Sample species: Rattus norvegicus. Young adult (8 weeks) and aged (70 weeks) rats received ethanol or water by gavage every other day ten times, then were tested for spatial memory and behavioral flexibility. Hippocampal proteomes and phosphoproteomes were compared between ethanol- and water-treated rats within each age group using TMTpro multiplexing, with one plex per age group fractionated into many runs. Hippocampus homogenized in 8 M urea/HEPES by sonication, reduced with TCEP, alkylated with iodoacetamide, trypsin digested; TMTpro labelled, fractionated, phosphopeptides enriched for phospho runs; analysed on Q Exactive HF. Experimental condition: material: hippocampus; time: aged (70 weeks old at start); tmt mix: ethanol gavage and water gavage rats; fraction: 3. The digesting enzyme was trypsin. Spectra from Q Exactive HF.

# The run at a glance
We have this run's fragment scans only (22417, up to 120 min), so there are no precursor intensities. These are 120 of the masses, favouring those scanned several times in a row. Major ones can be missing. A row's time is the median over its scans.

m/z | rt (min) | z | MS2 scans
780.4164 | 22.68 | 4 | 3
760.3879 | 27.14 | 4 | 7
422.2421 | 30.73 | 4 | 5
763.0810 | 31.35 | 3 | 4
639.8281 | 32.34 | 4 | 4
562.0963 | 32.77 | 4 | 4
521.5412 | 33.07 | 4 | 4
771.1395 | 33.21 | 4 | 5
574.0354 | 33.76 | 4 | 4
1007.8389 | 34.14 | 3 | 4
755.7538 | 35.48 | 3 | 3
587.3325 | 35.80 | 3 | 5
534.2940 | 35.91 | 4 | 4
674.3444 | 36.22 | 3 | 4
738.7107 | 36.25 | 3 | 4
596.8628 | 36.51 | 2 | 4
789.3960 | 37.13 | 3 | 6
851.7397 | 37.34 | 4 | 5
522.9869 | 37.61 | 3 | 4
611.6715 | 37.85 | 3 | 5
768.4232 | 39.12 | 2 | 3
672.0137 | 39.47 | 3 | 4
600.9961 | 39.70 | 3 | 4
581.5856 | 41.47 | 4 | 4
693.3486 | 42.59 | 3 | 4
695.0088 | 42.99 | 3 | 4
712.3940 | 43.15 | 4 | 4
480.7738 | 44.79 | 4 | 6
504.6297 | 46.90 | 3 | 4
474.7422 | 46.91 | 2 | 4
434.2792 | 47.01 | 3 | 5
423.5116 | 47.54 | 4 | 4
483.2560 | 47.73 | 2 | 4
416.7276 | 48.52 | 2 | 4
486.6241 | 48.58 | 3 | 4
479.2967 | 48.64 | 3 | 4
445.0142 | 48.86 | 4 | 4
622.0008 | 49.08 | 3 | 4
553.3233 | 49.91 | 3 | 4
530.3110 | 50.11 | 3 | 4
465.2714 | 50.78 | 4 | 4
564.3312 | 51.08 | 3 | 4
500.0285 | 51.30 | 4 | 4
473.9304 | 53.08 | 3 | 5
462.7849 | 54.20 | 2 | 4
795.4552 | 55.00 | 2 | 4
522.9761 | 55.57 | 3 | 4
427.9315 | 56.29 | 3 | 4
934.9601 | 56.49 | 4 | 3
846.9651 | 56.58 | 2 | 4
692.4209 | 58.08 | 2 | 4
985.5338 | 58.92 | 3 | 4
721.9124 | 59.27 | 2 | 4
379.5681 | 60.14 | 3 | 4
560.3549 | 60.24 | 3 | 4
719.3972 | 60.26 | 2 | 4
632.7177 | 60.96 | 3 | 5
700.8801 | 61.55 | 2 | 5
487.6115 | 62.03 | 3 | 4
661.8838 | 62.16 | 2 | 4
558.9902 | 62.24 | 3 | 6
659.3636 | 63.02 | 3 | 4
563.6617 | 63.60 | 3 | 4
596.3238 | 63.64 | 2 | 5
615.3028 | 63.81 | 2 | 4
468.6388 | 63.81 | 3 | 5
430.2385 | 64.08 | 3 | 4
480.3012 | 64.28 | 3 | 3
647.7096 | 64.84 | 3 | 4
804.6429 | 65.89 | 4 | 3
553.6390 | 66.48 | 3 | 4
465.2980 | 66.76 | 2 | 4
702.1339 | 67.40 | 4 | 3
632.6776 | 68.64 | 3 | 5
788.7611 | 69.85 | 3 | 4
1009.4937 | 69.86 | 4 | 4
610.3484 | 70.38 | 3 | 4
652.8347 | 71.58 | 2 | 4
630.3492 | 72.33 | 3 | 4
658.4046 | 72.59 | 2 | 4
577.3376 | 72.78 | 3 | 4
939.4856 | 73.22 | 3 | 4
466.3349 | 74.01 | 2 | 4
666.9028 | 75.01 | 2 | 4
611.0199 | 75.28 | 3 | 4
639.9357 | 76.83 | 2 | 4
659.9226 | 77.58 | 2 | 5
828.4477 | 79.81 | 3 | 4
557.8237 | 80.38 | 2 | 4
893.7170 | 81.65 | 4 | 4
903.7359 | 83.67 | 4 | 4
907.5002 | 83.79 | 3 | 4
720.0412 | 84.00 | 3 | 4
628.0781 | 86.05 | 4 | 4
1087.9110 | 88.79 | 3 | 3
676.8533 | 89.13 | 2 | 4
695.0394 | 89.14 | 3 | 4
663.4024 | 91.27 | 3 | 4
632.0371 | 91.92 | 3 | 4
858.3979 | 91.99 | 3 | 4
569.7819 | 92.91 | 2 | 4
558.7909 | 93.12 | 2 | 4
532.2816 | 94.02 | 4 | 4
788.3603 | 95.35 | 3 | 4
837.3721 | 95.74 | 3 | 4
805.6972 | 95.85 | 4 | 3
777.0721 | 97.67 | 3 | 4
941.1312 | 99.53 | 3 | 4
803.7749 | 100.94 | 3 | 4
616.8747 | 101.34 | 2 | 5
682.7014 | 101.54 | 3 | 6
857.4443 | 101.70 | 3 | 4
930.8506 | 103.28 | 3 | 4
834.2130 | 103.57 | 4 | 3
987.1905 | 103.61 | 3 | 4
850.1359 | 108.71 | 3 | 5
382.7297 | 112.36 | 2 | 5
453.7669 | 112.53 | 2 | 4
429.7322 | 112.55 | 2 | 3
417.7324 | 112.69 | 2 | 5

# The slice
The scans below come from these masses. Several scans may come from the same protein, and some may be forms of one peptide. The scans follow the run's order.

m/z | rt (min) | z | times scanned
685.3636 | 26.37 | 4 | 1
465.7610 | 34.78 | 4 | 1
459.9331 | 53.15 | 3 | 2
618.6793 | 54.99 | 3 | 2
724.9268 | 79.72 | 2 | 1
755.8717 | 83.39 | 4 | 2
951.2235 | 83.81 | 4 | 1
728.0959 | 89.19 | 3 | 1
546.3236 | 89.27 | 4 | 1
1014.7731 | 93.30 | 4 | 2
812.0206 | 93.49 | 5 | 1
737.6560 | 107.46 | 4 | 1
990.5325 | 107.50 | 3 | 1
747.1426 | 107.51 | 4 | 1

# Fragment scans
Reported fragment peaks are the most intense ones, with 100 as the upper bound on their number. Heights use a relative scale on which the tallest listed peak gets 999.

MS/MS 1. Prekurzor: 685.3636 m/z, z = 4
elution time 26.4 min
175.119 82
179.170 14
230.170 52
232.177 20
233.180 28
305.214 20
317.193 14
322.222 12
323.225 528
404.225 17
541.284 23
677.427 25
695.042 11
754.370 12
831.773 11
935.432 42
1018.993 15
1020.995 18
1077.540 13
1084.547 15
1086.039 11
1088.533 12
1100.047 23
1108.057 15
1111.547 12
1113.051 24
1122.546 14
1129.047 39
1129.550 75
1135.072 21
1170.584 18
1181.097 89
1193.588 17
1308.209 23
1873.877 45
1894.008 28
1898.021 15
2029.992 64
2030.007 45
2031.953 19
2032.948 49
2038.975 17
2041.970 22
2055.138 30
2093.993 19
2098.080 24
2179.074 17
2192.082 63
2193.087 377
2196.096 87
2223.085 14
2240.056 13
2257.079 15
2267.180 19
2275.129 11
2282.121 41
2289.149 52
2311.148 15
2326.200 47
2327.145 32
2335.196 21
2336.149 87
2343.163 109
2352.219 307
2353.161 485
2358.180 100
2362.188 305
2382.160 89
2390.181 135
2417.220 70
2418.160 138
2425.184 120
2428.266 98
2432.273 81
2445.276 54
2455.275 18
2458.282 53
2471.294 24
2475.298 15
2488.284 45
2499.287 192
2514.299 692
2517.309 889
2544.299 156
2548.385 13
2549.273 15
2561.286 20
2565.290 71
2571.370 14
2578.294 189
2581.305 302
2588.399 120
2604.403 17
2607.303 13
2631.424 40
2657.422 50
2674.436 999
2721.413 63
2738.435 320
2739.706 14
Peak identities: none made
Ranking: no peptide assigned

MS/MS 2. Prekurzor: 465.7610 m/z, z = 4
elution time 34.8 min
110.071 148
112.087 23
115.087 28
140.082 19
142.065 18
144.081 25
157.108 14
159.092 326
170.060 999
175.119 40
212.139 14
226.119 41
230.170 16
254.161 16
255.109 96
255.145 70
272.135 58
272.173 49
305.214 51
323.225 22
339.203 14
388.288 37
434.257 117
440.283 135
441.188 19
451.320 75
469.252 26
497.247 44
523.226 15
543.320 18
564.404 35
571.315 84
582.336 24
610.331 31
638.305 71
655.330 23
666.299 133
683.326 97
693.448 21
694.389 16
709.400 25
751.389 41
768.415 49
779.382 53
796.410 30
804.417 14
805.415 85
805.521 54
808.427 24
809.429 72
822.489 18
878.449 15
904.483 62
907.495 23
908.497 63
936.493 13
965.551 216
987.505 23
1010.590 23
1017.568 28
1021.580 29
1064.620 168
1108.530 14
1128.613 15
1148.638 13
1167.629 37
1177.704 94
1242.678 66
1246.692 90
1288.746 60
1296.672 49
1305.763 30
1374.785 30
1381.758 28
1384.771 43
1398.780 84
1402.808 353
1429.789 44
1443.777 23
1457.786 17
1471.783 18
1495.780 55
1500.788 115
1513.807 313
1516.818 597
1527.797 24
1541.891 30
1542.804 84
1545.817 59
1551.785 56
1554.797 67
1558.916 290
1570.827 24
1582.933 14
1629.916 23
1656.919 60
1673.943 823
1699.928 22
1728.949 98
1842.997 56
Peak identities:
y1	175.119
y2	272.173
y4	805.521
y5	965.551
y6	1064.620
y7	1177.704
y8	1305.763
y9	1402.808
y10	1558.916
y11	1673.943
b5	683.326
b6	796.410
y1-H2O	157.108
y2-H2O	254.161
y2-NH3	255.145
y8-NH3	1288.746
y10-NH3	1541.891
y11-NH3	1656.919
b3-NH3	441.188
b5-NH3	666.299
b6-NH3	779.382
b7-NH3	878.449
a5	655.330
a6	768.415
internal-PQI	339.203
internal-DRPQ	497.247
internal-C[Carbamidomethyl]TK[TMTpro]	694.389
Imm-R-NH3	112.087
Imm-W	159.092
intact tag	305.214
Ranking:
* WDRPQIVC[Carbamidomethyl]TK[TMTpro]PR | 99%
From: Neurocan core protein (Ncan, P55067)

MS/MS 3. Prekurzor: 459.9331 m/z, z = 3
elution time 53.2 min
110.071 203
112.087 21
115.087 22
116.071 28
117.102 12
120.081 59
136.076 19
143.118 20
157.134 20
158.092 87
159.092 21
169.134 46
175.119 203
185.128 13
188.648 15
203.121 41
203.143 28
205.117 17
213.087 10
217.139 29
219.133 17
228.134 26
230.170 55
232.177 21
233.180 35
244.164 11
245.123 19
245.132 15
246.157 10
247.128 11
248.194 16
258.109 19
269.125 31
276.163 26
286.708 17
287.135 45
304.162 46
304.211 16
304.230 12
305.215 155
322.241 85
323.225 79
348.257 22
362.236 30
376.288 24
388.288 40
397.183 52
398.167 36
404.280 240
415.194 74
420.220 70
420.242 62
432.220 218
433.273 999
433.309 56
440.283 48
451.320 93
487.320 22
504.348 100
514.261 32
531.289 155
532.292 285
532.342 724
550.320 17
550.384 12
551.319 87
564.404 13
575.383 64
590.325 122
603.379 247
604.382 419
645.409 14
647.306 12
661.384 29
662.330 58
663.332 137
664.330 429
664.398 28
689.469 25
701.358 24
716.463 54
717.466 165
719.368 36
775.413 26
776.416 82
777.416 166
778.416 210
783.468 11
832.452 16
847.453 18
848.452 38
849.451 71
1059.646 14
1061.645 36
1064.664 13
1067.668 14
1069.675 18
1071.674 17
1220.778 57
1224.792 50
Peak identities:
y1	175.119
y2	304.162
y3	432.220
y4	531.289
y5	662.330
y6	775.413
b1	433.273
b2	532.342
b3	603.379
b4	716.463
y1-NH3	158.092
y2-NH3	287.135
y3-NH3	415.194
y4-NH3	514.261
a2	504.348
a3	575.383
Imm-R-NH3	112.087
intact tag	305.215
Ranking:
* [TMTpro]-QVALMVQER | 99%
From: Alpha-aminoadipic semialdehyde dehydrogenase (Aldh7a1, Q64057)

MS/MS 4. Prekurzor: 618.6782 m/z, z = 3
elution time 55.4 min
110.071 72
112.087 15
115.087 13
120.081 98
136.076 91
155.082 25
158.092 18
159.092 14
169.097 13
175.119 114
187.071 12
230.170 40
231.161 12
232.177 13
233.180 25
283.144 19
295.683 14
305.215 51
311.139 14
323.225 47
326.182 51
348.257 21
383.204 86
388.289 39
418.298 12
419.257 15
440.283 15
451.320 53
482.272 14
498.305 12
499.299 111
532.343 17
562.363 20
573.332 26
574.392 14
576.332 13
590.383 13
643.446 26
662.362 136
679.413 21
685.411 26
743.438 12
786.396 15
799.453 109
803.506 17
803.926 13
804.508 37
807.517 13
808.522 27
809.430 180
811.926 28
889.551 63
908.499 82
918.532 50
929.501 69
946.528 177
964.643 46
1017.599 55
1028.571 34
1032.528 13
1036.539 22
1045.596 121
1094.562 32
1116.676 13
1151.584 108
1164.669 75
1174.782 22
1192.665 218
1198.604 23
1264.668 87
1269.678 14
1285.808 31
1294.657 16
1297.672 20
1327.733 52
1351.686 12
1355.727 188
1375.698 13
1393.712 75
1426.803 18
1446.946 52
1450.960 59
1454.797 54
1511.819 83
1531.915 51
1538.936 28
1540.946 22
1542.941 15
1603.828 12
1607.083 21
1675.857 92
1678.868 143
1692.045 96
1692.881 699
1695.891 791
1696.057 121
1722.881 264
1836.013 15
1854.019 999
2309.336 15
Peak identities:
y1	175.119
y5	499.299
y6	662.362
y7	809.430
y8	908.499
y10	1094.562
y11	1151.584
y12	1264.668
y13	1393.712
b1^2+	231.161
b2^2+	295.683
b6	946.528
b7	1045.596
b8	1192.665
b9	1355.727
b10	1454.797
b11	1511.819
y1-NH3	158.092
y3-NH3	326.182
y4-NH3	383.204
y5-NH3	482.272
y13-H2O	1375.698
b2-NH3	573.332
b4-NH3	743.438
b6-NH3	929.501
b7-NH3	1028.571
a2	562.363
a6	918.532
a7	1017.599
a8	1164.669
a9	1327.733
a10	1426.803
parent	1854.019
Imm-R-NH3	112.087
Imm-F	120.081
Imm-Y	136.076
intact tag	305.215
Ranking:
* [TMTpro]-RELGGEVFYVGPAR | 99%
From: Neurocan core protein (Ncan, P55067)

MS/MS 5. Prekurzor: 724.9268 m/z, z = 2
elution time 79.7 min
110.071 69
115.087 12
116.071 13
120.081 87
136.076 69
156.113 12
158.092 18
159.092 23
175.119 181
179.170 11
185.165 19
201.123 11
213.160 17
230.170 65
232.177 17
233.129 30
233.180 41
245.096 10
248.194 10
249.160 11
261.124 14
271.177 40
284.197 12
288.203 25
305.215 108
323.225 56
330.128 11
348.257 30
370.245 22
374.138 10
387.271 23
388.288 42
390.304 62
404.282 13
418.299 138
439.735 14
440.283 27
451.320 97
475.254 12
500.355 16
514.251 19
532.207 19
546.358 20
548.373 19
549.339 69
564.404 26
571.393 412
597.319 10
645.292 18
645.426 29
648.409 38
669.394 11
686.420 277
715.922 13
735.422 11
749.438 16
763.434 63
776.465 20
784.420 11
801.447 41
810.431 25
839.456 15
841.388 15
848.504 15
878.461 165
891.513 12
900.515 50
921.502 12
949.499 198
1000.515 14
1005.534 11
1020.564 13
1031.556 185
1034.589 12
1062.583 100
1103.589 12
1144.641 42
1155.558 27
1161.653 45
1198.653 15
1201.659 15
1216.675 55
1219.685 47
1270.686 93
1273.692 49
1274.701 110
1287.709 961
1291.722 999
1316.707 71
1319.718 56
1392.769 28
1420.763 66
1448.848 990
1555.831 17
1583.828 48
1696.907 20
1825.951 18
Peak identities:
y1	175.119
y2	288.203
y3	387.271
y4	500.355
y5	571.393
y6	686.420
y7	801.447
y8	900.515
y9	1031.556
b1	418.299
b2	549.339
b3	648.409
b4	763.434
b5	878.461
b6	949.499
b7	1062.583
b8	1161.653
y1-NH3	158.092
y2-NH3	271.177
y3-NH3	370.245
y6-NH3	669.394
y7-NH3	784.420
a1	390.304
a6	921.502
a7	1034.589
parent-H2O^2+	715.922
parent	1448.848
internal-AIV	284.197
internal-VDD	330.128
intact tag	305.215
Ranking:
* [TMTpro]-IMVDDAIVIR | 99%
From: Autophagy related 2B (Atg2b, F1MAF8)

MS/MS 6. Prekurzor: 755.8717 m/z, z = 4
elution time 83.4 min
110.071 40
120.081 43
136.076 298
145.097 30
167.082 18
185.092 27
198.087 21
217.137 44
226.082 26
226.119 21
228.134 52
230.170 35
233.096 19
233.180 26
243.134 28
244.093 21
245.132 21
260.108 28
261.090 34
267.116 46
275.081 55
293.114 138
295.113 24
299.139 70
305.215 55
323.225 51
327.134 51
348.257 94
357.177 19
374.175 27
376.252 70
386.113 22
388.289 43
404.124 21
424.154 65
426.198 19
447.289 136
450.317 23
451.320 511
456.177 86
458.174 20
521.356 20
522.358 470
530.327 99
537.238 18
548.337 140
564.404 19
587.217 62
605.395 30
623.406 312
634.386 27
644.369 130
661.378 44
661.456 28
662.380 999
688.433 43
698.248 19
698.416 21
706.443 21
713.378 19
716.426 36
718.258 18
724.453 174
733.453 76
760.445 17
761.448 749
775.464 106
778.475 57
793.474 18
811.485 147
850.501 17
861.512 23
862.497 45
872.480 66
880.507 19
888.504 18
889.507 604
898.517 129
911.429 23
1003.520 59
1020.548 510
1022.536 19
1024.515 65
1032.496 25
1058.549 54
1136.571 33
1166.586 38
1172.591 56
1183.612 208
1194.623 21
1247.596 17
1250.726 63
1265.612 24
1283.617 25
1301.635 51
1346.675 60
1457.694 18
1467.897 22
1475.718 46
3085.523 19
Peak identities:
y1	451.320
y2	522.358
y3	623.406
y4	724.453
y5	811.485
y6	898.517
y7	1058.549
y8	1172.591
y9	1301.635
b1	376.252
b2	447.289
b3	548.337
b4	662.380
b5	761.448
b6	889.507
b7	1020.548
b8	1183.612
b9	1346.675
b10	1475.718
y3-H2O	605.395
y4-H2O	706.443
y5-H2O	793.474
y6-H2O	880.507
y9-H2O	1283.617
b3-H2O	530.327
b4-H2O	644.369
b6-NH3	872.480
b7-NH3	1003.520
b8-NH3	1166.586
b10-H2O	1457.694
a1	348.257
a4	634.386
a5	733.453
a6	861.512
internal-MI-CO	217.137
internal-EN-H2O	226.082
internal-VQ	228.134
internal-EM-CO	233.096
internal-IE	243.134
internal-EN	244.093
internal-MI	245.132
internal-QM	260.108
internal-EM	261.090
internal-MY-CO	267.116
internal-NC[Carbamidomethyl]	275.081
internal-YE	293.114
internal-MY	295.113
internal-YY-CO	299.139
internal-YY	327.134
internal-IEN	357.177
internal-EMI	374.175
internal-ENC[Carbamidomethyl]-H2O	386.113
internal-ENC[Carbamidomethyl]	404.124
internal-YEM	424.154
internal-YYE	456.177
internal-MYY	458.174
internal-YEMI	537.238
internal-MYYE	587.217
Imm-Y	136.076
intact tag	305.215
Ranking:
* [TMTpro]-AATNVQMYYEMIENC[Carbamidomethyl]SSTTAK[TMTpro] | 99%
From: Prosaposin receptor GPR37 (Gpr37, Q9QYC6)

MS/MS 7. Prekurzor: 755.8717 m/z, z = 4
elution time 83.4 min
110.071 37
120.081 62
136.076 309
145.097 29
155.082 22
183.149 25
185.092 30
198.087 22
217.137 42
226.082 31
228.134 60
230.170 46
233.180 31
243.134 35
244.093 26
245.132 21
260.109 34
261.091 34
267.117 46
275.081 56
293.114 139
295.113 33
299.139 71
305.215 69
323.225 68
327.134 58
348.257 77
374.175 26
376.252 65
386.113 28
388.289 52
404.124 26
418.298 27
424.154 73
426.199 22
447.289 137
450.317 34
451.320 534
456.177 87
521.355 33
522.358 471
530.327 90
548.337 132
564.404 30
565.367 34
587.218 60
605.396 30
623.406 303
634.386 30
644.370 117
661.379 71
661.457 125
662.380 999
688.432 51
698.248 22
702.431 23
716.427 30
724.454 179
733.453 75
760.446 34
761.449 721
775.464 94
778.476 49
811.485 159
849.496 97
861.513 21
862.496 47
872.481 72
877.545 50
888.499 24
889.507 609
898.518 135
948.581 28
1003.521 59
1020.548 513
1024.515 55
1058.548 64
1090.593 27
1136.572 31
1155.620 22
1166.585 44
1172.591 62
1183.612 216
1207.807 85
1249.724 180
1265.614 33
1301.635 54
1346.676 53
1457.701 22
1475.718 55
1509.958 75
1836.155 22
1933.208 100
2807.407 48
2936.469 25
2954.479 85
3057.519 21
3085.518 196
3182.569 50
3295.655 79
The same precursor as scan 6 and at about the same time. The peaks in common include scan 6's y2, y3, y4, y5, y6, y7, y8 and y9.
Peak identities:
y1	451.320
y2	522.358
y3	623.406
y4	724.454
y5	811.485
y6	898.518
y7	1058.548
y8	1172.591
y9	1301.635
b1	376.252
b2	447.289
b3	548.337
b4	662.380
b5	761.449
b6	889.507
b7	1020.548
b8	1183.612
b9	1346.676
b10	1475.718
y3-H2O	605.396
b3-H2O	530.327
b4-H2O	644.370
b6-NH3	872.481
b7-NH3	1003.521
b8-NH3	1166.585
b10-H2O	1457.701
a1	348.257
a4	634.386
a5	733.453
a6	861.513
a8	1155.620
internal-MI-CO	217.137
internal-EN-H2O	226.082
internal-VQ	228.134
internal-IE	243.134
internal-EN	244.093
internal-MI	245.132
internal-QM	260.109
internal-EM	261.091
internal-MY-CO	267.117
internal-NC[Carbamidomethyl]	275.081
internal-YE	293.114
internal-MY	295.113
internal-YY-CO	299.139
internal-YY	327.134
internal-EMI	374.175
internal-ENC[Carbamidomethyl]-H2O	386.113
internal-ENC[Carbamidomethyl]	404.124
internal-YEM	424.154
internal-YYE	456.177
internal-MYYE	587.218
Imm-Y	136.076
intact tag	305.215
Ranking:
* [TMTpro]-AATNVQMYYEMIENC[Carbamidomethyl]SSTTAK[TMTpro] | 99%
From: Prosaposin receptor GPR37 (Gpr37, Q9QYC6)

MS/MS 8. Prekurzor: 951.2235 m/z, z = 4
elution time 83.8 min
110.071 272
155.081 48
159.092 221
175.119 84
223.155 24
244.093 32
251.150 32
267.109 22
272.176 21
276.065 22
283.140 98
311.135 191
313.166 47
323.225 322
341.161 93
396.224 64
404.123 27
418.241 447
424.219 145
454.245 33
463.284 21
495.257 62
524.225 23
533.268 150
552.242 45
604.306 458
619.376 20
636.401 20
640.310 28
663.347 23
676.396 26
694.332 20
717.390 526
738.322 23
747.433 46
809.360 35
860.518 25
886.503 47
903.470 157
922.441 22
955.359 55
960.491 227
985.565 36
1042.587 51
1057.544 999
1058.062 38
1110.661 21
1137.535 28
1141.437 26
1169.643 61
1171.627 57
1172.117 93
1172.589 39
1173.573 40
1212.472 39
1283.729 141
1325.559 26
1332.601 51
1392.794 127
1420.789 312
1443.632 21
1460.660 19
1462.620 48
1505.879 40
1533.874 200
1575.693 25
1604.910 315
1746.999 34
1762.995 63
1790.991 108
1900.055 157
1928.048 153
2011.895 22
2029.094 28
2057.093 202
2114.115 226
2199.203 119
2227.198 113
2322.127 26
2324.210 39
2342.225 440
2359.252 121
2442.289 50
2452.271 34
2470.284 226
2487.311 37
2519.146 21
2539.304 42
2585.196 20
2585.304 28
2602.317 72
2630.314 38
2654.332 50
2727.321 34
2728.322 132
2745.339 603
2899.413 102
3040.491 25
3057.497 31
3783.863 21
Peak identities:
y1	175.119
y4	418.241
y5	533.268
y6	604.306
y7	717.390
y8	903.470
y9	960.491
y10	1057.544
y12	1332.601
y13	1460.660
y14	1575.693
y18	2011.895
y22	2519.146
b7	886.503
b8	985.565
b9	1042.587
b11	1283.729
b12	1420.789
b13	1533.874
b14	1604.910
b15	1790.991
b16	1928.048
b17	2057.093
b18	2114.115
b19	2227.198
b20	2342.225
b20^2+	1171.627
b21	2470.284
b22	2630.314
b23	2745.339
b25	2899.413
y13-NH3	1443.632
b20-H2O	2324.210
b21-H2O	2452.271
b23-H2O	2727.321
b23-NH3	2728.322
a12	1392.794
a13	1505.879
a15	1762.995
a16	1900.055
a17	2029.094
a19	2199.203
a21	2442.289
a22	2602.317
internal-PG	155.081
internal-LH-CO	223.155
internal-DQ	244.093
internal-LH	251.150
internal-HE	267.109
internal-C[Carbamidomethyl]D	276.065
internal-PGW	341.161
internal-DQC[Carbamidomethyl]	404.123
internal-PGWL	454.245
internal-AWHE	524.225
internal-PGWLAD	640.310
Imm-H	110.071
Imm-W	159.092
Ranking:
* [TMTpro]-Q[Ammonia-loss]GAALASVGQLHLAWHEGLDQC[Carbamidomethyl]DPGWLADGSVR | 60%
* anything else | 40%
From: Neurocan core protein (Ncan, P55067), if the peptide is right

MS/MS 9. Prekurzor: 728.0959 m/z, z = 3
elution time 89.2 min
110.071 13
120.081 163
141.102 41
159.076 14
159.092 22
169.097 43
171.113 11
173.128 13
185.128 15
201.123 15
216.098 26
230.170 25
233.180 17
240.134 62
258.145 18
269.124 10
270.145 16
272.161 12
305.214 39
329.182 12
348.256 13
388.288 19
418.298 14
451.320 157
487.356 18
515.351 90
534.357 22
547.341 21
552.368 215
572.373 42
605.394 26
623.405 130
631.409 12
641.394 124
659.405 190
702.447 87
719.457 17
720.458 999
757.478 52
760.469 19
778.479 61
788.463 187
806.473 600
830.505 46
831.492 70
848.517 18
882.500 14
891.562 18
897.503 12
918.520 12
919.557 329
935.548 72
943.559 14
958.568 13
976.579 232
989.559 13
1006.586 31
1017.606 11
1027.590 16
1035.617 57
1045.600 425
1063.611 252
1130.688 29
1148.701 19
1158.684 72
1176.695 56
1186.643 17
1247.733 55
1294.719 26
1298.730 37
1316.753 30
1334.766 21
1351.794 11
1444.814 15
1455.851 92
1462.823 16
Peak identities:
y1	451.320
y2	552.368
y3	623.405
y4	720.458
y5	848.517
y6	935.548
y7	1006.586
b2	515.351
b3	572.373
b4	659.405
b5	806.473
b6	919.557
b7	976.579
b8	1063.611
b9	1176.695
b10	1247.733
b11	1334.766
b12	1462.823
y2-H2O	534.357
y3-H2O	605.394
y4-H2O	702.447
y5-H2O	830.505
y5-NH3	831.492
y6-NH3	918.520
y7-NH3	989.559
y15-NH3^2+	882.500
b4-H2O	641.394
b5-H2O	788.463
b7-H2O	958.568
b8-H2O	1045.600
b9-H2O	1158.684
b11-H2O	1316.753
b12-H2O	1444.814
a2	487.356
a4	631.409
a5	778.479
a6	891.562
a8	1035.617
a9	1148.701
internal-PA-CO	141.102
internal-AS	159.076
internal-PA	169.097
internal-IG	171.113
internal-SL-CO	173.128
internal-LA	185.128
internal-SL	201.123
internal-SQ	216.098
internal-IGS-H2O	240.134
internal-IGS	258.145
internal-PAT	270.145
internal-SLA	272.161
internal-GSLA	329.182
Imm-F	120.081
intact tag	305.214
Ranking:
* [TMTpro]-PIGSFLGSLASQPATK[TMTpro] | 95%
From: Acetyl-CoA acetyltransferase, mitochondrial (Acat1, P17764)

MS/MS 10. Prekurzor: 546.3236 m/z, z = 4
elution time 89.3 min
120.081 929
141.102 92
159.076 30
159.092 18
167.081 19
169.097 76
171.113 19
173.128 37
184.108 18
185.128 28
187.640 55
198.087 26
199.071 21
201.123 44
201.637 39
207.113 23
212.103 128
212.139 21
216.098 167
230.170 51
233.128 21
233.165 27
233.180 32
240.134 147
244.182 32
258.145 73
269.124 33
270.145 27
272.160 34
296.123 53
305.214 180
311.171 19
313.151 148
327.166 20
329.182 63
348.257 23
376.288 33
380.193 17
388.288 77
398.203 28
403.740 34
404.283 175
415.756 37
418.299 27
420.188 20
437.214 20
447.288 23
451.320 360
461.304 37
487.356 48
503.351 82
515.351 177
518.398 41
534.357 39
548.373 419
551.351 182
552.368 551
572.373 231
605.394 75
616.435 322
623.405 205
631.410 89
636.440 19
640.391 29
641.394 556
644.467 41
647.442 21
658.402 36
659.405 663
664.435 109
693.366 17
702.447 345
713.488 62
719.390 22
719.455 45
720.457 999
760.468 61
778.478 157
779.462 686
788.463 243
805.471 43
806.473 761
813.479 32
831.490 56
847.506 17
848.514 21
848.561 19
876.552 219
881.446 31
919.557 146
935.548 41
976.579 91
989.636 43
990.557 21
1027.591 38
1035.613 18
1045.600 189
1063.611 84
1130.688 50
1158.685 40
The same neutral mass as scan 9, in a different charge state and at about the same time. Recurring here: that scan's b7, b8, y1, y2, y3, y4, y5 and y6.
Peak identities:
y1	451.320
y2	552.368
y3	623.405
y4	720.457
y5	848.514
y6	935.548
b2	515.351
b3	572.373
b4	659.405
b5	806.473
b6	919.557
b7	976.579
b8	1063.611
y2-H2O	534.357
y3-H2O	605.394
y4-H2O	702.447
y5-NH3	831.490
y5-H2O^2+	415.756
b4-H2O	641.394
b5-H2O	788.463
b8-H2O	1045.600
b9-H2O	1158.685
a2	487.356
a4	631.410
a5	778.478
a8	1035.613
internal-PA-CO	141.102
internal-AS	159.076
internal-PA	169.097
internal-IG	171.113
internal-SL-CO	173.128
internal-LA	185.128
internal-SQ-H2O	198.087
internal-SL	201.123
internal-SQ	216.098
internal-IGS-H2O	240.134
internal-IGS	258.145
internal-PAT	270.145
internal-SLA	272.160
internal-SQP	313.151
internal-GSLA	329.182
internal-QPAT	398.203
Imm-F	120.081
intact tag	305.214
Ranking:
* [TMTpro]-PIGSFLGSLASQPATK[TMTpro] | 98%
From: Acetyl-CoA acetyltransferase, mitochondrial (Acat1, P17764)

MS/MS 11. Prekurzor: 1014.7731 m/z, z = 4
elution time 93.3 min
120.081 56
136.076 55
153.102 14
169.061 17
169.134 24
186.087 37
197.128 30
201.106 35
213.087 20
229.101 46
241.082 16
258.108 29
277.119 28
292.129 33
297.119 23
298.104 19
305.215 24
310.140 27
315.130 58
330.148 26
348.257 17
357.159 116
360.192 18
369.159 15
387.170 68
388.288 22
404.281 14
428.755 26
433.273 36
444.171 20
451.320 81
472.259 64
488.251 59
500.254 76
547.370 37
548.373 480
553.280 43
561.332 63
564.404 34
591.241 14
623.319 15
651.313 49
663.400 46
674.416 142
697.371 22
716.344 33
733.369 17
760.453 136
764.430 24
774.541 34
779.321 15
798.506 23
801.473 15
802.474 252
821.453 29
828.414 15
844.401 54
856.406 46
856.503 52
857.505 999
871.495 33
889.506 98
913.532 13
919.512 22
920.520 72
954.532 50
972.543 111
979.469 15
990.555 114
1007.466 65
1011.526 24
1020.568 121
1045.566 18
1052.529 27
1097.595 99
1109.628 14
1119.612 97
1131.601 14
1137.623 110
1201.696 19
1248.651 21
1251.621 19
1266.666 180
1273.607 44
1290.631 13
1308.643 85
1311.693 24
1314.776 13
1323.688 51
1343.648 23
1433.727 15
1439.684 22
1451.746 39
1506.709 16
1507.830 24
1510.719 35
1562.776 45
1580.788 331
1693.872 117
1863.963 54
Peak identities:
y1	451.320
y2	548.373
y3	663.400
y4	760.453
y5	857.505
y6	1020.568
y8	1311.693
y13	1863.963
b1	433.273
b2	561.332
b3	674.416
b4	802.474
b5	889.506
b6	990.555
b7	1137.623
b8	1266.666
b9	1323.688
b10	1451.746
b11	1580.788
b12	1693.872
y7-NH3	1131.601
y9-NH3^2+	697.371
b5-H2O	871.495
b6-H2O	972.543
b7-H2O	1119.612
b8-H2O	1248.651
b10-H2O	1433.727
b11-H2O	1562.776
a7	1109.628
internal-PV-CO	169.134
internal-GQ	186.087
internal-PV	197.128
internal-PM-CO	201.106
internal-PD	213.087
internal-PM	229.101
internal-QE	258.108
internal-FE	277.119
internal-YQ	292.129
internal-EGQ-H2O	297.119
internal-PPD	310.140
internal-EGQ	315.130
internal-PMT	330.148
internal-PMQ	357.159
internal-PVY	360.192
internal-PMTG	387.170
internal-EGQE	444.171
internal-QPVY	488.251
internal-PMTGI	500.254
internal-PMQPV	553.280
internal-PVYQY	651.313
internal-PMQPVY	716.344
Imm-F	120.081
Imm-Y	136.076
intact tag	305.215
Ranking:
* [TMTpro]-QQLQSTFEGQEIPMTGIPMQPVYQYPPDPK[TMTpro] | 99%
From: Proline rich membrane protein (Shisa4, A0MV40)
Likely also present: [TMTpro]-VSC[Carbamidomethyl]LGVTDDGM[Oxidation]AVATGSWDSFLK[TMTpro] (3+), giving y2 564.404, b4 764.430, y4 798.506, b5 821.453, y5 913.532, b6 920.520, b9 1251.621, b10 1308.643

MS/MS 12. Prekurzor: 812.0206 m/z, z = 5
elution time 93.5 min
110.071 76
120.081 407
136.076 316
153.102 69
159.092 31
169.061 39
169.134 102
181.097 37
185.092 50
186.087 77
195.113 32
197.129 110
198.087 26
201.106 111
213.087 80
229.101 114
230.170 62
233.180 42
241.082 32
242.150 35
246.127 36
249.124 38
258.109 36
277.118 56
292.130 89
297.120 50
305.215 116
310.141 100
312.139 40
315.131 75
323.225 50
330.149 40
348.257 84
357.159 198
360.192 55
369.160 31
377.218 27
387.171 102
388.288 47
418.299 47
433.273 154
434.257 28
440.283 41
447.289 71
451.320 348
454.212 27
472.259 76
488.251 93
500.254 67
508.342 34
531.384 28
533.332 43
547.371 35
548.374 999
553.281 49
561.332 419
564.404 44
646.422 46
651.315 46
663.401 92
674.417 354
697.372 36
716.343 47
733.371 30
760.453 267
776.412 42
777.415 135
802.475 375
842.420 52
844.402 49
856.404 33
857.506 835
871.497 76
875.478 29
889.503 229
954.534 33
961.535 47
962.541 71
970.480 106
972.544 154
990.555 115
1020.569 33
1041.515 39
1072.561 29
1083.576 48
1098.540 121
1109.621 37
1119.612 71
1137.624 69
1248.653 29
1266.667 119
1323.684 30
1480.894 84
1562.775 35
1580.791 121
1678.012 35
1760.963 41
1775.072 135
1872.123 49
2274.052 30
The same neutral mass as scan 11, in a different charge state and at about the same time. Shared peaks include scan 11's b9, b11, y1, y2, y3, y4, y5 and y6.
Peak identities:
y1	451.320
y2	548.374
y3	663.401
y4	760.453
y5	857.506
y6	1020.569
b1	433.273
b2	561.332
b3	674.417
b4	802.475
b5	889.503
b6	990.555
b7	1137.624
b8	1266.667
b9	1323.684
b11	1580.791
y9-NH3^2+	697.372
b5-H2O	871.497
b6-H2O	972.544
b7-H2O	1119.612
b8-H2O	1248.653
b11-H2O	1562.775
a2	533.332
a3	646.422
a7	1109.621
internal-PV-CO	169.134
internal-PD-CO	185.092
internal-GQ	186.087
internal-PP	195.113
internal-PV	197.129
internal-PM-CO	201.106
internal-PD	213.087
internal-PM	229.101
internal-QL	242.150
internal-TF	249.124
internal-QE	258.109
internal-FE	277.118
internal-YQ	292.130
internal-EGQ-H2O	297.120
internal-PPD	310.141
internal-PMT-H2O	312.139
internal-EGQ	315.131
internal-PMT	330.149
internal-PMQ	357.159
internal-PVY	360.192
internal-PMTG	387.171
internal-PMQP	454.212
internal-QPVY	488.251
internal-PMTGI	500.254
internal-PMQPV	553.281
internal-PVYQY	651.315
internal-PMQPVY	716.343
Imm-F	120.081
Imm-Y	136.076
intact tag	305.215
Ranking:
* [TMTpro]-QQLQSTFEGQEIPMTGIPMQPVYQYPPDPK[TMTpro] | 99%
From: Proline rich membrane protein (Shisa4, A0MV40)

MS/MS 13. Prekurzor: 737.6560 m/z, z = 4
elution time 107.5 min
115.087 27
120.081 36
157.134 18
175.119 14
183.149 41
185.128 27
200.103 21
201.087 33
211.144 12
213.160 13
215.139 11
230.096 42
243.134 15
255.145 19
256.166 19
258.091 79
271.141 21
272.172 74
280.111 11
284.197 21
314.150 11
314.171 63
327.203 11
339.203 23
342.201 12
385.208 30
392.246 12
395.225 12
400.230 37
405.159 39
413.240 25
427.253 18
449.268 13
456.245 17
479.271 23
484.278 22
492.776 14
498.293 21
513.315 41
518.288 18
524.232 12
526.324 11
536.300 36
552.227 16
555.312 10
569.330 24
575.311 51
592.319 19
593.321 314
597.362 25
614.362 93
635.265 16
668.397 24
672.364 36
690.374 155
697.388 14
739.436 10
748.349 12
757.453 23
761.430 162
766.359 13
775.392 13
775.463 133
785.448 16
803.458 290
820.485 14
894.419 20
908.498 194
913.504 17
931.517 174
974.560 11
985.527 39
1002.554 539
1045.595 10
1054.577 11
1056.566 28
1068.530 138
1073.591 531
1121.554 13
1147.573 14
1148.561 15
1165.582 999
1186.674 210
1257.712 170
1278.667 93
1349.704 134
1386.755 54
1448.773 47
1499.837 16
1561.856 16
Peak identities:
y1	175.119
y2	272.172
y3	400.230
y4	513.315
y5	614.362
y6	761.430
y7	908.498
y8	1068.530
y9	1165.582
y10	1278.667
y11	1349.704
y12	1448.773
y13	1561.856
b1	392.246
b2	449.268
b3	536.300
b4	593.321
b5	690.374
b6	803.458
b7	931.517
b8	1002.554
b9	1073.591
b10	1186.674
b11	1257.712
b12	1386.755
b13	1499.837
y2-NH3	255.145
y9-H2O	1147.573
y9-NH3	1148.561
b3-H2O	518.288
b4-H2O	575.311
b5-H2O	672.364
b6-H2O	785.448
b7-H2O	913.504
b8-NH3	985.527
b9-NH3	1056.566
a6	775.463
a8	974.560
a9	1045.595
internal-AL-CO	157.134
internal-PI-CO	183.149
internal-AL	185.128
internal-QA	200.103
internal-AE	201.087
internal-PI	211.144
internal-LV	213.160
internal-TL	215.139
internal-PC[Carbamidomethyl]-CO	230.096
internal-EL	243.134
internal-AAL	256.166
internal-PC[Carbamidomethyl]	258.091
internal-QAA	271.141
internal-LVA	284.197
internal-LAE	314.171
internal-AALA	327.203
internal-PIQ	339.203
internal-ELV	342.201
internal-ALAE	385.208
internal-PC[Carbamidomethyl]F	405.159
internal-AELV	413.240
internal-LAEL	427.253
internal-PC[Carbamidomethyl]FF	552.227
internal-PC[Carbamidomethyl]FFTL	766.359
Imm-F	120.081
Ranking:
* [TMTpro]-SGSGPIQAALAELVALPC[Carbamidomethyl]FFTLQPR | 99%
From: Neurocan core protein (Ncan, P55067)

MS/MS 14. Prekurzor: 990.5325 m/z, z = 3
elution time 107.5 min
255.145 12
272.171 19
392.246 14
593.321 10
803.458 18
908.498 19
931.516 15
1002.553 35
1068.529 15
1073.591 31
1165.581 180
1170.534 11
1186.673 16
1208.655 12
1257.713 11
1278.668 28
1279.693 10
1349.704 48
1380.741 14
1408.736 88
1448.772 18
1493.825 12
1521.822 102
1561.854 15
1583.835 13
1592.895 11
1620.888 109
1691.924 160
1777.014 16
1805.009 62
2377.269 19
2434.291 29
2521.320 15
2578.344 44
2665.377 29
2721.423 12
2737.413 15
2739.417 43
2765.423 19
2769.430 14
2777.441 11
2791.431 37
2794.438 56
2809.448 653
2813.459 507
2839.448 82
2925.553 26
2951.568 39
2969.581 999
Relative to scan 13, this peptide measures about 21.98 Da heavier. Shared peaks include scan 13's y2, y7, y8, y9, y10, y11, y12 and y13. Moved by the same mass: that scan's b12 to 1408.736, b13 to 1521.822.
Peak identities:
y2	272.171
y7	908.498
y8	1068.529
y9	1165.581
y10	1278.668
y11	1349.704
y12	1448.772
y13	1561.854
y21	2377.269
y22	2434.291
y23	2521.320
y24	2578.344
b1	392.246
b4	593.321
b6	803.458
b7	931.516
b8	1002.553
b9	1073.591
b10	1186.673
b11	1257.713
b12	1408.736
b13	1521.822
b14	1620.888
b15	1691.924
b16	1805.009
y2-NH3	255.145
y22-H2O^2+	1208.655
b24-H2O	2777.441
a12	1380.741
a13	1493.825
a14	1592.895
a16	1777.014
parent	2969.581
Ranking:
* [TMTpro]-SGSGPIQAALAELVALPC[Carbamidomethyl]FFTLQPR plus a sodium ion in place of a proton (+21.982 Da), site not determined | 90%
From: Neurocan core protein (Ncan, P55067)

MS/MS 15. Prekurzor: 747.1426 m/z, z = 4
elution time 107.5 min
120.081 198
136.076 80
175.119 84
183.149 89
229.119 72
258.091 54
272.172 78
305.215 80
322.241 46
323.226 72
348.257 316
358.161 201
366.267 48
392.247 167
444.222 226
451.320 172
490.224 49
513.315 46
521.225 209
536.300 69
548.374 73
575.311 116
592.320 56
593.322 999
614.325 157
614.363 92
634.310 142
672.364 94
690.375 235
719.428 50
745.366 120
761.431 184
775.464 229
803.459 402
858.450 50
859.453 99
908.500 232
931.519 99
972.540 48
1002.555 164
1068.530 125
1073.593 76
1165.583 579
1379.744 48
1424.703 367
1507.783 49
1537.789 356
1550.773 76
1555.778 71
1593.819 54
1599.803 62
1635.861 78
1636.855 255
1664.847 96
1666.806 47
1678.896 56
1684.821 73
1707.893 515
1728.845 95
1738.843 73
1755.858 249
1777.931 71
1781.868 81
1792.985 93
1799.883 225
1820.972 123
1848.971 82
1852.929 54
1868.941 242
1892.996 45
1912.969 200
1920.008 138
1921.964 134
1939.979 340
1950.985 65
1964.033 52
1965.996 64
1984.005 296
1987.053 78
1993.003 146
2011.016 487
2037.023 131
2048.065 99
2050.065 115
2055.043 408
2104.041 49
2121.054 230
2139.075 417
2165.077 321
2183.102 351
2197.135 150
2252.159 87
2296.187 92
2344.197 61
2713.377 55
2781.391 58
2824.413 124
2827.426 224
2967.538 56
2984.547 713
Compared with scan 13, the neutral mass is about 37.95 Da heavier. Recurring here: that scan's y1, y2, y4, y5, y6, y7, y8 and y9. Moved by the same mass: scan 13's b12 to 1424.703, b13 to 1537.789.
Peak identities:
y1	175.119
y2	272.172
y4	513.315
y5	614.363
y6	761.431
y7	908.500
y8	1068.530
y9	1165.583
y14	1728.845
y15	1799.883
y16	1912.969
y17	1984.005
y18	2055.043
y19	2183.102
y20	2296.187
b1	392.247
b3	536.300
b4	593.322
b5	690.375
b6	803.459
b7	931.519
b8	1002.555
b9	1073.593
b12	1424.703
b13	1537.789
b14	1636.855
b15	1707.893
b16	1820.972
y15-H2O	1781.868
y17-H2O	1965.996
y18-H2O	2037.023
y19-H2O	2165.077
b4-H2O	575.311
b5-H2O	672.364
a6	775.464
a16	1792.985
internal-PC[Carbamidomethyl]	258.091
Imm-F	120.081
intact tag	305.215
Ranking:
* [TMTpro]-SGSGPIQAALAELVALPC[Carbamidomethyl]FFTLQPR with a calcium ion in place of two protons (+37.947 Da) (unlocalised) | 90%
From: Neurocan core protein (Ncan, P55067)

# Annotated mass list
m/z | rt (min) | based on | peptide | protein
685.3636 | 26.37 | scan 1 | unknown | -
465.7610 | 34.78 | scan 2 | WDRPQIVC[Carbamidomethyl]TK[TMTpro]PR | Ncan
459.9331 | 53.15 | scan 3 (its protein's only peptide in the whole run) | [TMTpro]-QVALMVQER | Aldh7a1 (rests on one peptide)
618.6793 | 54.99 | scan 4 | [TMTpro]-RELGGEVFYVGPAR | Ncan
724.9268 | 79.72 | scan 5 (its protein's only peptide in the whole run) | [TMTpro]-IMVDDAIVIR | Atg2b (rests on one peptide)
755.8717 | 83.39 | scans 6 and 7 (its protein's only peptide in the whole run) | [TMTpro]-AATNVQMYYEMIENC[Carbamidomethyl]SSTTAK[TMTpro] | Gpr37 (rests on one peptide)
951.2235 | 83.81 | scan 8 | [TMTpro]-Q[Ammonia-loss]GAALASVGQLHLAWHEGLDQC[Carbamidomethyl]DPGWLADGSVR (uncertain) | Ncan, if the peptide is right
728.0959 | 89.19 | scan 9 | [TMTpro]-PIGSFLGSLASQPATK[TMTpro] | Acat1
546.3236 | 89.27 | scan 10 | [TMTpro]-PIGSFLGSLASQPATK[TMTpro] | Acat1
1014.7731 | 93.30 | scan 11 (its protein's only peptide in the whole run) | [TMTpro]-QQLQSTFEGQEIPMTGIPMQPVYQYPPDPK[TMTpro] | Shisa4 (rests on one peptide)
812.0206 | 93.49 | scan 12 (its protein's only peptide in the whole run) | [TMTpro]-QQLQSTFEGQEIPMTGIPMQPVYQYPPDPK[TMTpro] | Shisa4 (rests on one peptide)
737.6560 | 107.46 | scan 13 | [TMTpro]-SGSGPIQAALAELVALPC[Carbamidomethyl]FFTLQPR | Ncan
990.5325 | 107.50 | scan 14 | [TMTpro]-SGSGPIQAALAELVALPC[Carbamidomethyl]FFTLQPR, carrying a sodium ion in place of a proton (+21.982 Da) at an undetermined site | Ncan
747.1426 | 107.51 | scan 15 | [TMTpro]-SGSGPIQAALAELVALPC[Carbamidomethyl]FFTLQPR + a calcium ion in place of two protons (+37.947 Da) (site open) | Ncan

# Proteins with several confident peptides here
- Scans 2, 4, 13, 14 and 15: 3 peptides of Neurocan core protein (Ncan, P55067). These scans cover residues 41-65, 255-268 and 1205-1216 of its 1257 residues. Scan 8 may belong here too.